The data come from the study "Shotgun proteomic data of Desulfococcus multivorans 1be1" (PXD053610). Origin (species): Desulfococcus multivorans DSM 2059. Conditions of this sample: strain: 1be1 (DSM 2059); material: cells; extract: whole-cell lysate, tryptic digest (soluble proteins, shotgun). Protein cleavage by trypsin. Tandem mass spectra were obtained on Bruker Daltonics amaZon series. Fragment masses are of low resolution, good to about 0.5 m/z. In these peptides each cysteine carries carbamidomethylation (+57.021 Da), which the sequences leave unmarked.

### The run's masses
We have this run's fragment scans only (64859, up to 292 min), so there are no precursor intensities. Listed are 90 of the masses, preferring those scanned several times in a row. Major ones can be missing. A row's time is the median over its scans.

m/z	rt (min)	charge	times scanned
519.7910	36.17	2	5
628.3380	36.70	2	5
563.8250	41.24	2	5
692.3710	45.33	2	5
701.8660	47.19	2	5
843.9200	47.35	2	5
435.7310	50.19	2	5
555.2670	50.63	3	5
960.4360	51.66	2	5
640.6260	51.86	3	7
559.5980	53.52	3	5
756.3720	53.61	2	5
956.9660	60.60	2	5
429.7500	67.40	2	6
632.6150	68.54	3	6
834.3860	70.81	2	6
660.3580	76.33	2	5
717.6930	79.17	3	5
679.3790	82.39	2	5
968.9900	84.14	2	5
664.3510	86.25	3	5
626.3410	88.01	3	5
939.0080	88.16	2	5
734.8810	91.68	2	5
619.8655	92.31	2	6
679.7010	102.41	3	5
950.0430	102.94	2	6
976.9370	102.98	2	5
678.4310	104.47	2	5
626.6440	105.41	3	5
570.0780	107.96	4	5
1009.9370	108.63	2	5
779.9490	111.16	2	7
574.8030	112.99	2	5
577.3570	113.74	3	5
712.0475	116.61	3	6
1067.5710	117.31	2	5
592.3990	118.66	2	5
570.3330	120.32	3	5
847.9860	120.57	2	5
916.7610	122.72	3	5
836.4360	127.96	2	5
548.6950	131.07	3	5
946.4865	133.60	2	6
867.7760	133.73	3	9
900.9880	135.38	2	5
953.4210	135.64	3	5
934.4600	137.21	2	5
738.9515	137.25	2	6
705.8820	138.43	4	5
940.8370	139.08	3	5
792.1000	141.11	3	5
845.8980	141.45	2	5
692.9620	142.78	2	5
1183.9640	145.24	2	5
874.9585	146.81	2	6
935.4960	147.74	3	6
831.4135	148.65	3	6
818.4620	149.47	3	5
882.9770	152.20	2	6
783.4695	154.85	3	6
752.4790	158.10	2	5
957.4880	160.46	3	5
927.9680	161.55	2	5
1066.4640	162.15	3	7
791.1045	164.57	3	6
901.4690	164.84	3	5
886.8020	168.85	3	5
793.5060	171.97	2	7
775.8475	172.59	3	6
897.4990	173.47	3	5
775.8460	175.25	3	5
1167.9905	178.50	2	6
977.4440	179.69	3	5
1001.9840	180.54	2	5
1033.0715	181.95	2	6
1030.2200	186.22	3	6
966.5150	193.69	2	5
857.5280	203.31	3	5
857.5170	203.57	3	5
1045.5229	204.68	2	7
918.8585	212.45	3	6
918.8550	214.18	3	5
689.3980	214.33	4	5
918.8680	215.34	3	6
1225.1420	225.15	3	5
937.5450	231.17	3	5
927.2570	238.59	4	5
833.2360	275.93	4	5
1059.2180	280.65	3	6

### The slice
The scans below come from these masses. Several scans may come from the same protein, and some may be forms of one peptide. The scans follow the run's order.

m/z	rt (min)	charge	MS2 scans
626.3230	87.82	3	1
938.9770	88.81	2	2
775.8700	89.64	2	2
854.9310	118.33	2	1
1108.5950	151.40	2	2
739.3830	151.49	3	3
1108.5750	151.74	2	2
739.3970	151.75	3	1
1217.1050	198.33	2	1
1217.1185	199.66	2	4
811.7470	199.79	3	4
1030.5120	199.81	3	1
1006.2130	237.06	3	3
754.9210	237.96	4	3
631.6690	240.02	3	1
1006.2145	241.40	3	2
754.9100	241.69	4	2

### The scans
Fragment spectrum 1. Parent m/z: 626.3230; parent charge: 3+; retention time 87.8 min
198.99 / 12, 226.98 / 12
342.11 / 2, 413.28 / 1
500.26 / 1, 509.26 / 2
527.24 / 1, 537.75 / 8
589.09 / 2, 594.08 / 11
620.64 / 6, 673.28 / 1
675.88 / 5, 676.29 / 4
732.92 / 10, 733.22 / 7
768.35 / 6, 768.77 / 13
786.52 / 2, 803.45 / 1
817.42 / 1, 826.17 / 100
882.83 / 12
Annotated peaks: y(9)^2 (537.75) | y(10)^2 +I (594.08) | y(11)^2 +Y (675.88) | y(12)^2 +N (732.92) | y(13)^2 +A (768.77) | y(14)^2 +D (826.17) | y(15)^2 +L (882.83) | b(2) +IL (226.98) | b(3) +D (342.11) | b(4) +A (413.28) | b(5) +N (527.24) | b(7) +YI (803.45) | a(2) (198.99) | parent-H2O^3 (620.64)
Ranking: {"ILDANYIGEEHYNVAR": "99%"}
Protein: ATP synthase subunit beta (atpD, S7TQ28)

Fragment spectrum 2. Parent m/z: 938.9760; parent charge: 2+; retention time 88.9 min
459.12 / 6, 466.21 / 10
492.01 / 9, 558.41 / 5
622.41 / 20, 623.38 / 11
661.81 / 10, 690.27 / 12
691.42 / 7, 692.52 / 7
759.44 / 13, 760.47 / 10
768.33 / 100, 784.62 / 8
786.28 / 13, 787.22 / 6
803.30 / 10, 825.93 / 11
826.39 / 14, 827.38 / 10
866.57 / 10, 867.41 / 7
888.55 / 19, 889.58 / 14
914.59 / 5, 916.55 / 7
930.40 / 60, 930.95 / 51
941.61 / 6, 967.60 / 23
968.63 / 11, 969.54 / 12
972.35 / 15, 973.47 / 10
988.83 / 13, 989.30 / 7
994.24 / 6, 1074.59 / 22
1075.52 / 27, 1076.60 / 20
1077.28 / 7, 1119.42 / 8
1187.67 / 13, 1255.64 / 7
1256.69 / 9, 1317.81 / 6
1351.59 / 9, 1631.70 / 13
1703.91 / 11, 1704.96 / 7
Annotated peaks: y(5) (622.41) | y(6) +H (759.44) | y(7) +E (888.55) | y(9) +GE (1074.59) | y(10) +I (1187.67) | y(13)^2 +ANY (768.33) | y(14)^2 +D (825.93) | b(6) (690.27) | b(11) (1255.64) | b(14) +YNV (1631.70) | parent-H2O^2 (930.40)
Ranking: {"ILDANYIGEEHYNVAR": "99%"}
Protein: ATP synthase subunit beta (atpD, S7TQ28)

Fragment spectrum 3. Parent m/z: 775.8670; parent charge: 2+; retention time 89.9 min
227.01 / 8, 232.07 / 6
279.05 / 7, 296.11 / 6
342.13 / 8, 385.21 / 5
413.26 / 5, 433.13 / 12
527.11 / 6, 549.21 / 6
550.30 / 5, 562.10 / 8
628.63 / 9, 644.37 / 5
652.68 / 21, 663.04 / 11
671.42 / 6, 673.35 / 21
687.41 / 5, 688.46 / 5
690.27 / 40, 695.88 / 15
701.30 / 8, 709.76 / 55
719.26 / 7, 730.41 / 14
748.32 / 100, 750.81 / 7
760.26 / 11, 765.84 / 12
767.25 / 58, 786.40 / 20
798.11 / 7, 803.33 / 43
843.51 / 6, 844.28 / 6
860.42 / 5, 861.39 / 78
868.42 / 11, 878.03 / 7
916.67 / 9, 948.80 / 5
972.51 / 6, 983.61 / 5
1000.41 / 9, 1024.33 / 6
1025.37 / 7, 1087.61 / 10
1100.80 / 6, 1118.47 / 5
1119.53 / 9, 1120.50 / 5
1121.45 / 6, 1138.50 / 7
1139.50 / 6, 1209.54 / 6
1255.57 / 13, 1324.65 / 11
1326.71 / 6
Compared with scan 2, this peptide measures about 326.22 Da lighter. Shared peaks include that scan's b(6) and b(11). Shifted by that mass: that scan's y(5) to 296.11 (y(2) here), y(6) to 433.13 (y(3) here), y(7) to 562.10 (y(4) here), y(9) to 748.32 (y(6) here), y(10) to 861.39 (y(7) here).
Annotated peaks: y(2) +YN (296.11) | y(3) +H (433.13) | y(4) +E (562.10) | y(6) +GE (748.32) | y(7) +I (861.39) | y(8) +Y (1024.33) | y(9) +N (1138.50) | y(10) +A (1209.54) | y(11) +D (1324.65) | y(11)^2 (663.04) | y(12)^2 +L (719.26) | b(2) +IL (227.01) | b(3) +D (342.13) | b(4) +A (413.26) | b(5) +N (527.11) | b(6) +Y (690.27) | b(7) +I (803.33) | b(8) +G (860.42) | b(10) +EE (1118.47) | b(11) +H (1255.57) | b(11)^2 (628.63) | b(12)^2 +Y (709.76) | y(2)-NH3 (279.05) | y(9)-NH3 (1121.45) | b(7)-NH3 (786.40) | b(9)-NH3 (972.51) | a(4) (385.21) | b(6)-NH3 or y(5)-H2O (673.35) | y(9) 13C (1139.50)
Ranking: {"ILDANYIGEEHYN": "99%"}
Protein: ATP synthase subunit beta (atpD, S7TQ28)

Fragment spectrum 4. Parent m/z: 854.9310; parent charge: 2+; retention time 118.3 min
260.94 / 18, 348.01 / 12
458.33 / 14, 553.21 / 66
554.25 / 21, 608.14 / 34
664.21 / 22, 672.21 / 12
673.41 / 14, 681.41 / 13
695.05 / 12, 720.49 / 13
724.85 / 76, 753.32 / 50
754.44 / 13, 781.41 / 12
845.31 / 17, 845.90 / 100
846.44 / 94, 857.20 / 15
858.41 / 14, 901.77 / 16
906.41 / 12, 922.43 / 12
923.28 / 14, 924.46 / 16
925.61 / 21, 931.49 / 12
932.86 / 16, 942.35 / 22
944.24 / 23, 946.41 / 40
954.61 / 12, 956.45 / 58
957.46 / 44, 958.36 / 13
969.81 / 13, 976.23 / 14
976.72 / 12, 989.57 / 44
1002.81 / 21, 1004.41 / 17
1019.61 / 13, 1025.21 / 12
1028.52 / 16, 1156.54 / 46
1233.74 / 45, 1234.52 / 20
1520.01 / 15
Annotated peaks: y(5) (553.21) | y(7) +AE (753.32) | y(9) +HV (989.57) | y(11) +PF (1233.74) | y(12)^2 +Q (681.41) | y(13)^2 +S (724.85) | y(14)^2 +L (781.41) | b(3) +FLS (348.01) | b(6) +QPF (720.49) | b(8) +HV (956.45) | b(10) +AE (1156.54) | y(6)-H2O (664.21) | b(4)-H2O (458.33) | parent-H2O^2 (845.90) | y(5) 13C (554.25) | y(7) 13C (754.44) | b(8) 13C (957.46)
Ranking: {"FLSQPFHVAETFTGK": "99%"}
Protein: ATP synthase subunit beta (atpD, S7TQ28)

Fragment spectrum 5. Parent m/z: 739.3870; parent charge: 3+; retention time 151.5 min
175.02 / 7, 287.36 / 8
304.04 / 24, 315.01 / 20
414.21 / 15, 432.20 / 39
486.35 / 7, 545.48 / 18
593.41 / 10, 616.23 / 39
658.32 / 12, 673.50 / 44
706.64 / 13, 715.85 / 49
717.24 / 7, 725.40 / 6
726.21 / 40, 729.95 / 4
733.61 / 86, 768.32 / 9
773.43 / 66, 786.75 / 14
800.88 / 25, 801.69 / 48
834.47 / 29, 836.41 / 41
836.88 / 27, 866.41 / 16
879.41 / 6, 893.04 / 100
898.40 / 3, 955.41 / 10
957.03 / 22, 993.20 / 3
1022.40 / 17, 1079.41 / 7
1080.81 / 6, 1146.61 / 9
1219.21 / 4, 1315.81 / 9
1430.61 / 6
Annotated peaks: y(1) +R (175.02) | y(2) +E (304.04) | y(3) +Q (432.20) | y(4) +L (545.48) | y(5) +A (616.23) | y(6) +G (673.50) | y(7) +L (786.75) | y(16)^2 (866.41) | b(5) (486.35) | b(7) +GY (706.64) | b(8) +Q (834.47) | b(13) (1315.81) | b(13)^2 (658.32) | b(14) +D (1430.61) | b(14)^2 (715.85) | b(16)^2 +LG (800.88) | b(17)^2 +A (836.41) | b(18)^2 +L (893.04) | b(19)^2 +Q (957.03) | y(2)-NH3 (287.36) | y(3)-H2O (414.21) | parent-H2O^3 (733.61)
Ranking: {"MPSAVGYQPTLAVDLGALQER": "99%"}
Protein: ATP synthase subunit beta (atpD, S7TQ28)

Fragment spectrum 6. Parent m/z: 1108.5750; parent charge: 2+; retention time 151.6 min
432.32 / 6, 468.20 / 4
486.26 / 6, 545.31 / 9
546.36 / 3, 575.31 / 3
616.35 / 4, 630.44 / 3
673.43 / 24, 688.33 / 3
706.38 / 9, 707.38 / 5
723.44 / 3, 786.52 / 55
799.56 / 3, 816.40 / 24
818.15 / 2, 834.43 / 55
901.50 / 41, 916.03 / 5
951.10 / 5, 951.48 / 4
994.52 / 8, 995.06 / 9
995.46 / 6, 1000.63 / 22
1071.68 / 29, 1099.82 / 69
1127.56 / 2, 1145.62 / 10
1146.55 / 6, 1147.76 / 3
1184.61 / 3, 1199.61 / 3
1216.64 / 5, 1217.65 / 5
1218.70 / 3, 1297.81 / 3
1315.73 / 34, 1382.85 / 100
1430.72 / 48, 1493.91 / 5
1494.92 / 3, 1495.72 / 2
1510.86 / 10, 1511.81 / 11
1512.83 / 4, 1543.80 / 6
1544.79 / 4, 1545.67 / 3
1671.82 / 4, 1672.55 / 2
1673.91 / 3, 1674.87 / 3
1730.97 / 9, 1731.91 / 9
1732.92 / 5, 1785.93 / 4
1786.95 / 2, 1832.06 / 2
Same neutral mass as scan 5, at another charge and at about the same time. Recurring here: that scan's b(8), b(13), b(14), y(3), y(4), y(5), y(6) and y(7).
Annotated peaks: y(3) +QER (432.32) | y(4) +L (545.31) | y(5) +A (616.35) | y(6) +G (673.43) | y(7) +L (786.52) | y(8) +D (901.50) | y(9) +V (1000.63) | y(10) +A (1071.68) | y(11) +L (1184.61) | y(13) +PT (1382.85) | y(14) +Q (1510.86) | y(15) +Y (1673.91) | y(16) +G (1730.97) | y(18)^2 +AV (951.10) | y(19)^2 +S (994.52) | b(5) (486.26) | b(7) +GY (706.38) | b(8) +Q (834.43) | b(11) +PTL (1145.62) | b(12) +A (1216.64) | b(13) +V (1315.73) | b(14) +D (1430.72) | b(15) +L (1543.80) | b(17) +GA (1671.82) | y(14)-NH3 (1493.91) | b(5)-H2O (468.20) | b(7)-H2O (688.33) | b(8)-H2O (816.40) | b(11)-H2O (1127.56) | b(12)-NH3 (1199.61) | b(13)-H2O (1297.81) | parent-H2O^2 (1099.82) | y(4) 13C (546.36) | b(7) 13C (707.38) | b(11) 13C (1146.55) | y(14)-NH3 13C (1494.92) | y(14) 13C (1511.81) | b(15) 13C (1544.79) | y(15) 13C (1674.87) | y(16) 13C (1731.91)
Ranking: {"MPSAVGYQPTLAVDLGALQER": "99%"}
Protein: ATP synthase subunit beta (atpD, S7TQ28)

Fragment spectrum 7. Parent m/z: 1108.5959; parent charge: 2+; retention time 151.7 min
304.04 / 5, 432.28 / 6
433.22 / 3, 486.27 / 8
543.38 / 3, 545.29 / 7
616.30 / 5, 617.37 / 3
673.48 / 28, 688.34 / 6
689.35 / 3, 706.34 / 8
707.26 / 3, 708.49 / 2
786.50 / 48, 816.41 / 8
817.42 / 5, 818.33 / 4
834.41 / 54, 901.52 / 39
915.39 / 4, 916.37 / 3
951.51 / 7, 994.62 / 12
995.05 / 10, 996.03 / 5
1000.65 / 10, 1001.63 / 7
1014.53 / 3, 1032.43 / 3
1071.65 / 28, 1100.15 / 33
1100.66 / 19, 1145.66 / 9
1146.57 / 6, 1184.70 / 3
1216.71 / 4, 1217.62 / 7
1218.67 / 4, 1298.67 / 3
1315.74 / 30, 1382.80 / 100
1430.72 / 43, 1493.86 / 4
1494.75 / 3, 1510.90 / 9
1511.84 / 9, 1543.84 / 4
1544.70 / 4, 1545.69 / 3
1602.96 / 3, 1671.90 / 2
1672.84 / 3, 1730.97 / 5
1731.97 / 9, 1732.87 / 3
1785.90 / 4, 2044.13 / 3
The same neutral mass as scan 5, at another charge and at about the same time. The peaks in common include that scan's b(8), b(13), b(14), y(3), y(4), y(5), y(6) and y(7).
Annotated peaks: y(3) +QER (432.28) | y(4) +L (545.29) | y(5) +A (616.30) | y(6) +G (673.48) | y(7) +L (786.50) | y(8) +D (901.52) | y(9) +V (1000.65) | y(10) +A (1071.65) | y(11) +L (1184.70) | y(13) +PT (1382.80) | y(14) +Q (1510.90) | y(16) +GY (1730.97) | y(19)^2 +SAV (994.62) | b(5) (486.27) | b(6) +G (543.38) | b(7) +Y (706.34) | b(8) +Q (834.41) | b(10) +PT (1032.43) | b(11) +L (1145.66) | b(12) +A (1216.71) | b(13) +V (1315.74) | b(14) +D (1430.72) | b(15) +L (1543.84) | b(17) +GA (1671.90) | y(14)-NH3 (1493.86) | b(7)-H2O (688.34) | b(8)-H2O (816.41) | b(10)-H2O (1014.53) | b(13)-NH3 (1298.67) | y(5) 13C (617.37) | b(7) 13C (707.26) | y(9) 13C (1001.63) | b(11) 13C (1146.57) | y(14)-NH3 13C (1494.75) | y(14) 13C (1511.84) | b(15) 13C (1544.70) | b(17) 13C (1672.84)
Ranking: {"MPSAVGYQPTLAVDLGALQER": "99%"}
Protein: ATP synthase subunit beta (atpD, S7TQ28)

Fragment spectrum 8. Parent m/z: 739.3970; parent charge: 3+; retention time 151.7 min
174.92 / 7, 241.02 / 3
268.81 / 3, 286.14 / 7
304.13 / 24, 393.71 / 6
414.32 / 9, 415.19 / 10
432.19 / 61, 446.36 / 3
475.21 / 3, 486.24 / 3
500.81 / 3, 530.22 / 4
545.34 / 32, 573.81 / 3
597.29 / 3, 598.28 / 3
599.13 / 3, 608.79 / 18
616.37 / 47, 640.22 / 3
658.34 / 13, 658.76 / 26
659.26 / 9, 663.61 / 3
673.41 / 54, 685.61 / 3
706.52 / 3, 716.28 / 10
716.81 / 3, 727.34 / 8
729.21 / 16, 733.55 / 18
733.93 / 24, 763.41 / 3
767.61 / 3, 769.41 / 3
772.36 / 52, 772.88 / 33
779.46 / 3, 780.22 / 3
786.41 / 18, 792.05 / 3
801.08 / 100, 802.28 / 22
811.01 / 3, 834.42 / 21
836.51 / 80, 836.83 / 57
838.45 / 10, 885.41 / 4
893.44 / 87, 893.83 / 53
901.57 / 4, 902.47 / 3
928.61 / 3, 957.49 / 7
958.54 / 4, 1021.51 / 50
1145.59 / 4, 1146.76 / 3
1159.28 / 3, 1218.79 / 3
Same neutral mass as scan 7, at another charge and at about the same time. Shared peaks include scan 7's b(8), b(11), y(3), y(4), y(5), y(6), y(7) and y(8).
Annotated peaks: y(2) +ER (304.13) | y(3) +Q (432.19) | y(4) +L (545.34) | y(5) +A (616.37) | y(6) +G (673.41) | y(7) +L (786.41) | y(7)^2 (393.71) | y(8) +D (901.57) | y(9)^2 +V (500.81) | b(5) (486.24) | b(8) +GYQ (834.42) | b(11) +PTL (1145.59) | b(12)^2 +A (608.79) | b(13)^2 +V (658.76) | b(14)^2 +D (716.28) | b(15)^2 +L (772.36) | b(16)^2 +G (801.08) | b(17)^2 +A (836.51) | b(18)^2 +L (893.44) | b(20)^2 +QE (1021.51) | y(2)-H2O (286.14) | y(3)-H2O (414.32) | y(3)-NH3 (415.19) | y(5)-H2O (598.28) | y(7)-NH3 (769.41) | b(15)-H2O^2 (763.41) | b(16)-H2O^2 (792.05) | parent-H2O^3 (733.55) | y(8) 13C (902.47) | b(11) 13C (1146.76)
Ranking: {"MPSAVGYQPTLAVDLGALQER": "99%"}
Protein: ATP synthase subunit beta (atpD, S7TQ28)

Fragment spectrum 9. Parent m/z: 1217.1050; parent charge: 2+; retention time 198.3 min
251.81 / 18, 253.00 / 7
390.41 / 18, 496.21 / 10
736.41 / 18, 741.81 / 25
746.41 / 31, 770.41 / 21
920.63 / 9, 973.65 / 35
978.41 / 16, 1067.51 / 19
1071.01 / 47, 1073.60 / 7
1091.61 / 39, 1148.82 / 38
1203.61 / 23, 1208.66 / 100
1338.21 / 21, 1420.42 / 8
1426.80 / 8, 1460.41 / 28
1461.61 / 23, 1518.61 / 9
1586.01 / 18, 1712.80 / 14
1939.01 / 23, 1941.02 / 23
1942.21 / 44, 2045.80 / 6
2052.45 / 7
Annotated peaks: y(6) (746.41) | y(9) +GGI (973.65) | y(11) +MV (1203.61) | y(15) (1712.80) | y(17) +PE (1939.01) | y(20)^2 +DEI (1148.82) | b(8) (920.63) | b(9) +F (1067.51) | b(12) +YMV (1460.41) | b(12) 13C (1461.61)
Ranking: {"HDEIPEQAFYMVGGIEEVLEK": "99%"}
Protein: ATP synthase subunit beta (atpD, S7TQ28)

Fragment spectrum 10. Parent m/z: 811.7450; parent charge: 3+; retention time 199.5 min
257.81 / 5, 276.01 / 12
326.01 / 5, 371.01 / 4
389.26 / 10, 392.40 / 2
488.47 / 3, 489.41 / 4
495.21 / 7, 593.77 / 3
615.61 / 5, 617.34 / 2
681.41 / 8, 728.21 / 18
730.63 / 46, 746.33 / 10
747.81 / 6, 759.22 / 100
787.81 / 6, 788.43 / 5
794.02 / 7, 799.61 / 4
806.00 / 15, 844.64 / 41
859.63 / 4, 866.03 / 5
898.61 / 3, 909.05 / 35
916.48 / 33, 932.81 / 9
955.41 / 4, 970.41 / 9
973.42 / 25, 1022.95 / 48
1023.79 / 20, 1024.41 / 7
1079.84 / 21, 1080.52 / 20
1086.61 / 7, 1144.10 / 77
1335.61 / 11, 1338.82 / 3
Annotated peaks: y(2) +EK (276.01) | y(3) +L (389.26) | y(4) +V (488.47) | y(5) +E (617.34) | y(6) +E (746.33) | y(7) +I (859.63) | y(8) +G (916.48) | y(17)^2 (970.41) | b(4) (495.21) | b(10)^2 (615.61) | b(11)^2 +M (681.41) | b(12)^2 +V (730.63) | b(13)^2 +G (759.22) | b(14)^2 +G (787.81) | b(15)^2 +I (844.64) | b(16)^2 +E (909.05) | b(18)^2 +EV (1022.95) | b(19)^2 +L (1079.84) | b(20)^2 +E (1144.10) | y(9)-H2O (955.41) | y(9) or b(17)^2 (973.42) | parent-H2O^3 (806.00)
Ranking: {"HDEIPEQAFYMVGGIEEVLEK": "99%"}
Protein: ATP synthase subunit beta (atpD, S7TQ28)

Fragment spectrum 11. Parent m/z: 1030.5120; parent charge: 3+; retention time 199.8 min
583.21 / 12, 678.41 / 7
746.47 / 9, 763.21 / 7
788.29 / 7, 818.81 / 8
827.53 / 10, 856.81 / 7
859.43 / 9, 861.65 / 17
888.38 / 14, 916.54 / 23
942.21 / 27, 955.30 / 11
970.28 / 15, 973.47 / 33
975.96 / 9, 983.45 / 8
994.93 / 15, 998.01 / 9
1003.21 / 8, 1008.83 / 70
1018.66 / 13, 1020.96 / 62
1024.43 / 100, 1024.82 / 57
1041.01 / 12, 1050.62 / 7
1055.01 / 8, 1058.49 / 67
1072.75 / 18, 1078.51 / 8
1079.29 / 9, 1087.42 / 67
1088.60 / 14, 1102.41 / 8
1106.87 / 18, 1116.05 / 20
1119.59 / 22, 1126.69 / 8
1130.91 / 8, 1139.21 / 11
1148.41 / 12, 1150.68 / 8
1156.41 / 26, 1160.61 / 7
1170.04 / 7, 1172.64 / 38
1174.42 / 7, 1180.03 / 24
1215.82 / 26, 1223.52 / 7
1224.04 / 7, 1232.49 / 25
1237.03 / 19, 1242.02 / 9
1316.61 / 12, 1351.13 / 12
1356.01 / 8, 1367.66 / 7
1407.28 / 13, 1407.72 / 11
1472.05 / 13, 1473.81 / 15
Annotated peaks: y(6) (746.47) | y(7) +I (859.43) | y(8) +G (916.54) | y(9) +G (973.47) | y(10) +V (1072.75) | y(15)^2 (856.81) | y(17)^2 +PE (970.28) | b(10) (1150.68) | b(14)^2 (788.29) | b(17)^2 +FYM (1008.83) | b(18)^2 +V (1058.49) | b(19)^2 +G (1087.42) | b(22)^2 +GIE (1237.03) | b(24)^2 +EV (1351.13) | b(25)^2 +L (1407.28) | b(26)^2 or y(26)-NH3^2 (1472.05) | parent-H2O^3 (1024.43)
Ranking: {"EIVEGKHDEIPEQAFYMVGGIEEVLEK picked at isotope +1": "98%"}
Protein: ATP synthase subunit beta (atpD, S7TQ28)

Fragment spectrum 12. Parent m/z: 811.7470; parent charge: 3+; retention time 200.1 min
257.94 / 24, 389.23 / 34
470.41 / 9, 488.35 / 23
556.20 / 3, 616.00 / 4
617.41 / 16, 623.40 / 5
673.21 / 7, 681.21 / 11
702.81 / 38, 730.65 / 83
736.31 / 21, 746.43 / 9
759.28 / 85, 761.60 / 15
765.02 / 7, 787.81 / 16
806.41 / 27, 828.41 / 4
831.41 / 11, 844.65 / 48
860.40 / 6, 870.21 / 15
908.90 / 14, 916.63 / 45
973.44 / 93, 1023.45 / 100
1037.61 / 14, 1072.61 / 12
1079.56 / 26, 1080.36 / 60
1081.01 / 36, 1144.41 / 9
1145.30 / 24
Same precursor as scan 10. Recurring here: scan 10's b(18)^2, b(19)^2, b(20)^2, y(3), y(4), y(5), y(6) and y(8).
Annotated peaks: y(3) +LEK (389.23) | y(4) +V (488.35) | y(5) +E (617.41) | y(6) +E (746.43) | y(8) +GI (916.63) | y(10) +VG (1072.61) | b(10)^2 (616.00) | b(11)^2 +M (681.21) | b(12)^2 +V (730.65) | b(13)^2 +G (759.28) | b(14)^2 +G (787.81) | b(15)^2 +I (844.65) | b(16)^2 +E (908.90) | b(18)^2 +EV (1023.45) | b(19)^2 +L (1079.56) | b(20)^2 +E (1144.41) | y(4)-H2O (470.41) | b(7)-H2O (831.41) | b(17)^2 or y(9) (973.44)
Ranking: {"HDEIPEQAFYMVGGIEEVLEK": "99%"}
Protein: ATP synthase subunit beta (atpD, S7TQ28)

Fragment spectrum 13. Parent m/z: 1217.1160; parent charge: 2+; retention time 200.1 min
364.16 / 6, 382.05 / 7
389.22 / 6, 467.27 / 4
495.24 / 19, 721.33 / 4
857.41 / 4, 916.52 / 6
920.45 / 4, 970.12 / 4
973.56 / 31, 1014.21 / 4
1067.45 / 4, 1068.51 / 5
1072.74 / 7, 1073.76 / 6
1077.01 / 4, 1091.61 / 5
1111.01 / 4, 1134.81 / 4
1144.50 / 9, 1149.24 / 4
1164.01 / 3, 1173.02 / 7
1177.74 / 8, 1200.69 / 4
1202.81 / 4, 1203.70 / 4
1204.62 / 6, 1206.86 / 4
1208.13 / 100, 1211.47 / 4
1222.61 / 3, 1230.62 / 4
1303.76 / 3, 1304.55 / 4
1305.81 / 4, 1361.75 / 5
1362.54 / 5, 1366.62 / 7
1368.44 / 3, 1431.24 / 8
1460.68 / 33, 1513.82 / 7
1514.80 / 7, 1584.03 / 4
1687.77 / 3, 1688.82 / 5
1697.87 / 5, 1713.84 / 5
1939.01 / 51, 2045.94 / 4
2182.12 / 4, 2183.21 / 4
Same neutral mass as scan 12, in a different charge state and at about the same time. Recurring here: scan 12's b(20)^2, y(3), y(8) and y(10).
Annotated peaks: y(3) +LEK (389.22) | y(8) (916.52) | y(9) +G (973.56) | y(10) +V (1072.74) | y(11) +M (1203.70) | y(12) +Y (1366.62) | y(13) +F (1513.82) | y(17) (1939.01) | y(17)^2 (970.12) | b(3) +HDE (382.05) | b(4) +I (495.24) | b(6) +PE (721.33) | b(8) +QA (920.45) | b(9) +F (1067.45) | b(10) +Y (1230.62) | b(11) +M (1361.75) | b(12) +V (1460.68) | b(15) +GGI (1687.77) | b(20)^2 (1144.50) | b(3)-H2O (364.16) | a(4) (467.27) | parent-H2O^2 (1208.13) | y(10) 13C (1073.76) | y(13) 13C (1514.80)
Ranking: {"HDEIPEQAFYMVGGIEEVLEK": "99%"}
Protein: ATP synthase subunit beta (atpD, S7TQ28)

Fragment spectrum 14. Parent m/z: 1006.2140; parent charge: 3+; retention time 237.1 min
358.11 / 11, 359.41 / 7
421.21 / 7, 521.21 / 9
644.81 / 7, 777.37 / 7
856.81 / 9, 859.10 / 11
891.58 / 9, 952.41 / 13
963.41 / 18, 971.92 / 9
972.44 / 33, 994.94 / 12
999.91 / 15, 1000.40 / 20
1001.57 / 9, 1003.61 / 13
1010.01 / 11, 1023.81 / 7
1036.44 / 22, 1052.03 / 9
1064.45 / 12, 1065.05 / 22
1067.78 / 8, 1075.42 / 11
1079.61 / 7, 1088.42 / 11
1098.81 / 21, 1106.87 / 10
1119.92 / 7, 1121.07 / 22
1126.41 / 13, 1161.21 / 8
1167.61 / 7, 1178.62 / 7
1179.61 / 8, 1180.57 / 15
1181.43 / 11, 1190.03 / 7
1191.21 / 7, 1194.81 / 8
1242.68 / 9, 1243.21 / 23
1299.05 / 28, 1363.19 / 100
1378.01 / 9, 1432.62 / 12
Annotated peaks: y(9) (1088.42) | y(11)^2 +LS (644.81) | y(15)^2 (859.10) | y(17)^2 +IL (972.44) | y(19)^2 +IA (1064.45) | y(20)^2 +I (1121.07) | y(21)^2 +D (1178.62) | y(23)^2 +LQ (1299.05) | y(24)^2 +E (1363.19) | b(3) +YKE (421.21) | b(6) +LQD (777.37) | b(8) +II (1003.61) | b(23)^3 (891.58) | parent-H2O^3 (1000.40)
Ranking: {"YKELQDIIAILGIEELSEEDRLTVAR": "90%"}
Protein: ATP synthase subunit beta (atpD, S7TQ28)

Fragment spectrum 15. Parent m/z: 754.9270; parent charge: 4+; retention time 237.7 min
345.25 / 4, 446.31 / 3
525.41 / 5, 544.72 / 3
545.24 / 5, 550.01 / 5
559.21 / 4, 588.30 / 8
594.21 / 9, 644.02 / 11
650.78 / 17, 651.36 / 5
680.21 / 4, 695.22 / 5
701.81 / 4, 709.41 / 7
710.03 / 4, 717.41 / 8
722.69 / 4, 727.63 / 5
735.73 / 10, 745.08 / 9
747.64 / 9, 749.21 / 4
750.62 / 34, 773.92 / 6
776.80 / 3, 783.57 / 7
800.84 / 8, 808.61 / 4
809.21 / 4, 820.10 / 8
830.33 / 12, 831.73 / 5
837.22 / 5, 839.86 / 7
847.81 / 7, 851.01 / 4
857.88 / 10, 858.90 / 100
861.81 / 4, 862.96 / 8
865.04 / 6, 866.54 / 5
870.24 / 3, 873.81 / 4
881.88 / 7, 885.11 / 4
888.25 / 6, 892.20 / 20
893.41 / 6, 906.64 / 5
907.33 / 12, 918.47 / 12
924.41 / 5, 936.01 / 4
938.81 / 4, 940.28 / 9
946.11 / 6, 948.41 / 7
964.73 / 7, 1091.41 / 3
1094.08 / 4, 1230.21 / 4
Annotated peaks: y(3) +VAR (345.25) | y(4) +T (446.31) | y(5) +L (559.21) | y(13)^2 (773.92) | y(15)^2 +GI (858.90) | y(20)^3 (747.64) | b(10)^2 (594.21) | b(11)^2 +L (650.78) | b(13)^2 +GI (735.73) | b(14)^2 +E (800.84) | b(15)^2 +E (865.04) | b(19)^2 (1094.08) | b(22)^3 +DRL (857.88) | y(7) or y(14)^2 (830.33) | parent-H2O^4 (750.62)
Ranking: {"YKELQDIIAILGIEELSEEDRLTVAR": "99%"}
Protein: ATP synthase subunit beta (atpD, S7TQ28)

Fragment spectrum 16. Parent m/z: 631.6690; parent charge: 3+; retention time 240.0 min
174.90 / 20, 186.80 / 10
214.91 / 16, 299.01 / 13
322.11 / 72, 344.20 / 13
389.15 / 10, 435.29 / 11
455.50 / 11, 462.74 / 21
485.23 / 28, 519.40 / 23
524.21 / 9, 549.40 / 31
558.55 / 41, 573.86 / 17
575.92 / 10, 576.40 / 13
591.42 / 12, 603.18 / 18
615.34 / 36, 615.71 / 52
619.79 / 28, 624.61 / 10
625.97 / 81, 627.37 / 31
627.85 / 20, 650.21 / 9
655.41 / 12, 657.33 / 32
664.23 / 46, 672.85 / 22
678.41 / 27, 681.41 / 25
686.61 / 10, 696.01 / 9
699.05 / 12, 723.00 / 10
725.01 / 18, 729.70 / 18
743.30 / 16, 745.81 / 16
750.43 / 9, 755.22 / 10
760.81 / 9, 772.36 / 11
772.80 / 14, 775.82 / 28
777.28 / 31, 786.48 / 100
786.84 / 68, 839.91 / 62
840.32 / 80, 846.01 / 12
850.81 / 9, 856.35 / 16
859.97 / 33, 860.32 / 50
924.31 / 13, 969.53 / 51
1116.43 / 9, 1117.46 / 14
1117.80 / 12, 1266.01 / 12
Annotated peaks: y(1) +R (174.90) | y(2) +F (322.11) | y(3) +I (435.29) | y(4) +N (549.40) | y(5) +D (664.23) | y(6) +I (777.28) | y(6)^2 (389.15) | y(7) +F (924.31) | y(7)^2 (462.74) | y(8)^2 +I (519.40) | y(9)^2 +L (575.92) | y(13)^2 (775.82) | y(14)^2 +E (840.32) | b(2) +DV (214.91) | b(3) +E (344.20) | b(7) (743.30) | b(8) +L (856.35) | b(9) +I (969.53) | b(9)^2 (485.23) | b(10) +F (1116.43) | b(10)^2 (558.55) | b(11)^2 +I (615.71) | b(12)^2 +D (672.85) | b(13)^2 +N (729.70) | b(14)^2 +I (786.48) | b(15)^2 +F (860.32)
Ranking: {"DVEGQDVLIFIDNIFR": "99%"}
Protein: ATP synthase subunit beta (atpD, S7TQ28)

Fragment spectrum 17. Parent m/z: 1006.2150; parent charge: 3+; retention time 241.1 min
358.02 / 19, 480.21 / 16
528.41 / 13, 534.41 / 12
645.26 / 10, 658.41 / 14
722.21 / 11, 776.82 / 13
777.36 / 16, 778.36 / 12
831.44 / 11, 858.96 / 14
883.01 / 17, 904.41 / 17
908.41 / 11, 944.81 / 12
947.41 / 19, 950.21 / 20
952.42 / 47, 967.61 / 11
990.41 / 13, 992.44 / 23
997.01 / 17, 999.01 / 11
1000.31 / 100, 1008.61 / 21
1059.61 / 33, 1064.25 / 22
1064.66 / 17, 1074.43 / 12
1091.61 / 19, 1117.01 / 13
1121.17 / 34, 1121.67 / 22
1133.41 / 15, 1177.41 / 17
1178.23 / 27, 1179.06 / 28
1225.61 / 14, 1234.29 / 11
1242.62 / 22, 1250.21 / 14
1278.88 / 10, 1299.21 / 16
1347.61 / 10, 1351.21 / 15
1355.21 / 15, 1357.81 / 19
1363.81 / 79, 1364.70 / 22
Same precursor as scan 14, but 4 min later. The peaks in common include that scan's b(6), y(15)^2, y(19)^2, y(21)^2 and y(23)^2.
Annotated peaks: y(15)^2 (858.96) | y(19)^2 (1064.25) | y(21)^2 +DI (1178.23) | y(22)^2 +Q (1242.62) | y(23)^2 +L (1299.21) | b(4) (534.41) | b(6) +QD (777.36) | b(9) +IIA (1074.43) | b(12) +ILG (1357.81) | b(5)-NH3 or y(11)^2 (645.26) | parent-H2O^3 (1000.31)
Ranking: {"YKELQDIIAILGIEELSEEDRLTVAR": "90%"}
Protein: ATP synthase subunit beta (atpD, S7TQ28)

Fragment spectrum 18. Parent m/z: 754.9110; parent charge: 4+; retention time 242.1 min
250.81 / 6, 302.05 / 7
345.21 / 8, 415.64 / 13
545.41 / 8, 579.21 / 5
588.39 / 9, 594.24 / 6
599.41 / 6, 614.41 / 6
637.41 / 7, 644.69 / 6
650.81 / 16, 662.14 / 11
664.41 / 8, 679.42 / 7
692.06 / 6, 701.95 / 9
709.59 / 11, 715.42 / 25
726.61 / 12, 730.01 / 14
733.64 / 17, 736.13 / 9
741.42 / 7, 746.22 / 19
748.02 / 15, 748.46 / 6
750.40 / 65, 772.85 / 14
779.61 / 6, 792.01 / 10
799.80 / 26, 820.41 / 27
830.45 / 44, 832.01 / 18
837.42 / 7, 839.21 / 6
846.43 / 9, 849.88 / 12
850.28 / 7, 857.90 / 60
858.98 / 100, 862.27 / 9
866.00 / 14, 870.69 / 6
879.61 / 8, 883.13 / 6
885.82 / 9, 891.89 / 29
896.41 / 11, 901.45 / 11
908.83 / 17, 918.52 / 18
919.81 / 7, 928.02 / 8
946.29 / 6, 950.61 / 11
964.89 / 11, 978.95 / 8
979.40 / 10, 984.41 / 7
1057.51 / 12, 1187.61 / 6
The same precursor as scan 15, but 4 min later. Shared peaks include that scan's b(10)^2, b(11)^2, b(13)^2, b(22)^3, y(3) and y(15)^2.
Annotated peaks: y(3) +VAR (345.21) | y(6) +RLT (715.42) | y(7) +D (830.45) | y(7)^2 (415.64) | y(10)^2 +SEE (588.39) | y(15)^2 (858.98) | b(5) (662.14) | b(10) (1187.61) | b(10)^2 (594.24) | b(11)^2 +L (650.81) | b(12)^2 +G (679.42) | b(13)^2 +I (736.13) | b(17)^2 (964.89) | b(21)^3 (820.41) | b(22)^3 +L (857.90) | b(9)-NH3 (1057.51) | parent-H2O^4 (750.40)
Ranking: {"YKELQDIIAILGIEELSEEDRLTVAR": "99%"}
Protein: ATP synthase subunit beta (atpD, S7TQ28)

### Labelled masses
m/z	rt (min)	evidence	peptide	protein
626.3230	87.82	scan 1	ILDANYIGEEHYNVAR	atpD
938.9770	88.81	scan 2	ILDANYIGEEHYNVAR	atpD
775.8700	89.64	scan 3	ILDANYIGEEHYN	atpD
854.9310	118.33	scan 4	FLSQPFHVAETFTGK	atpD
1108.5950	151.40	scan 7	MPSAVGYQPTLAVDLGALQER	atpD
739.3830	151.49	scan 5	MPSAVGYQPTLAVDLGALQER	atpD
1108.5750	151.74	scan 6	MPSAVGYQPTLAVDLGALQER	atpD
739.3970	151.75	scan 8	MPSAVGYQPTLAVDLGALQER	atpD
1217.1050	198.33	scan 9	HDEIPEQAFYMVGGIEEVLEK	atpD
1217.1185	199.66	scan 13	HDEIPEQAFYMVGGIEEVLEK	atpD
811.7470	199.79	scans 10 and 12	HDEIPEQAFYMVGGIEEVLEK	atpD
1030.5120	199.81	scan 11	EIVEGKHDEIPEQAFYMVGGIEEVLEK picked at isotope +1	atpD
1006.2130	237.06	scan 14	YKELQDIIAILGIEELSEEDRLTVAR	atpD
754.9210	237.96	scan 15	YKELQDIIAILGIEELSEEDRLTVAR	atpD
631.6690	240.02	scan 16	DVEGQDVLIFIDNIFR	atpD
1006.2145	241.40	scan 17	YKELQDIIAILGIEELSEEDRLTVAR	atpD
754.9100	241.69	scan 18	YKELQDIIAILGIEELSEEDRLTVAR	atpD

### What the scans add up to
- Scans 1, 2, 3, 4, 5, 6, 7, 8, 9, 10, 11, 12, 13, 14, 15, 16, 17 and 18: 8 peptides of ATP synthase subunit beta (atpD, S7TQ28). These scans cover residues 240-255, 270-290, 352-367, 376-401, 408-422 and 438-464 of its 471 residues.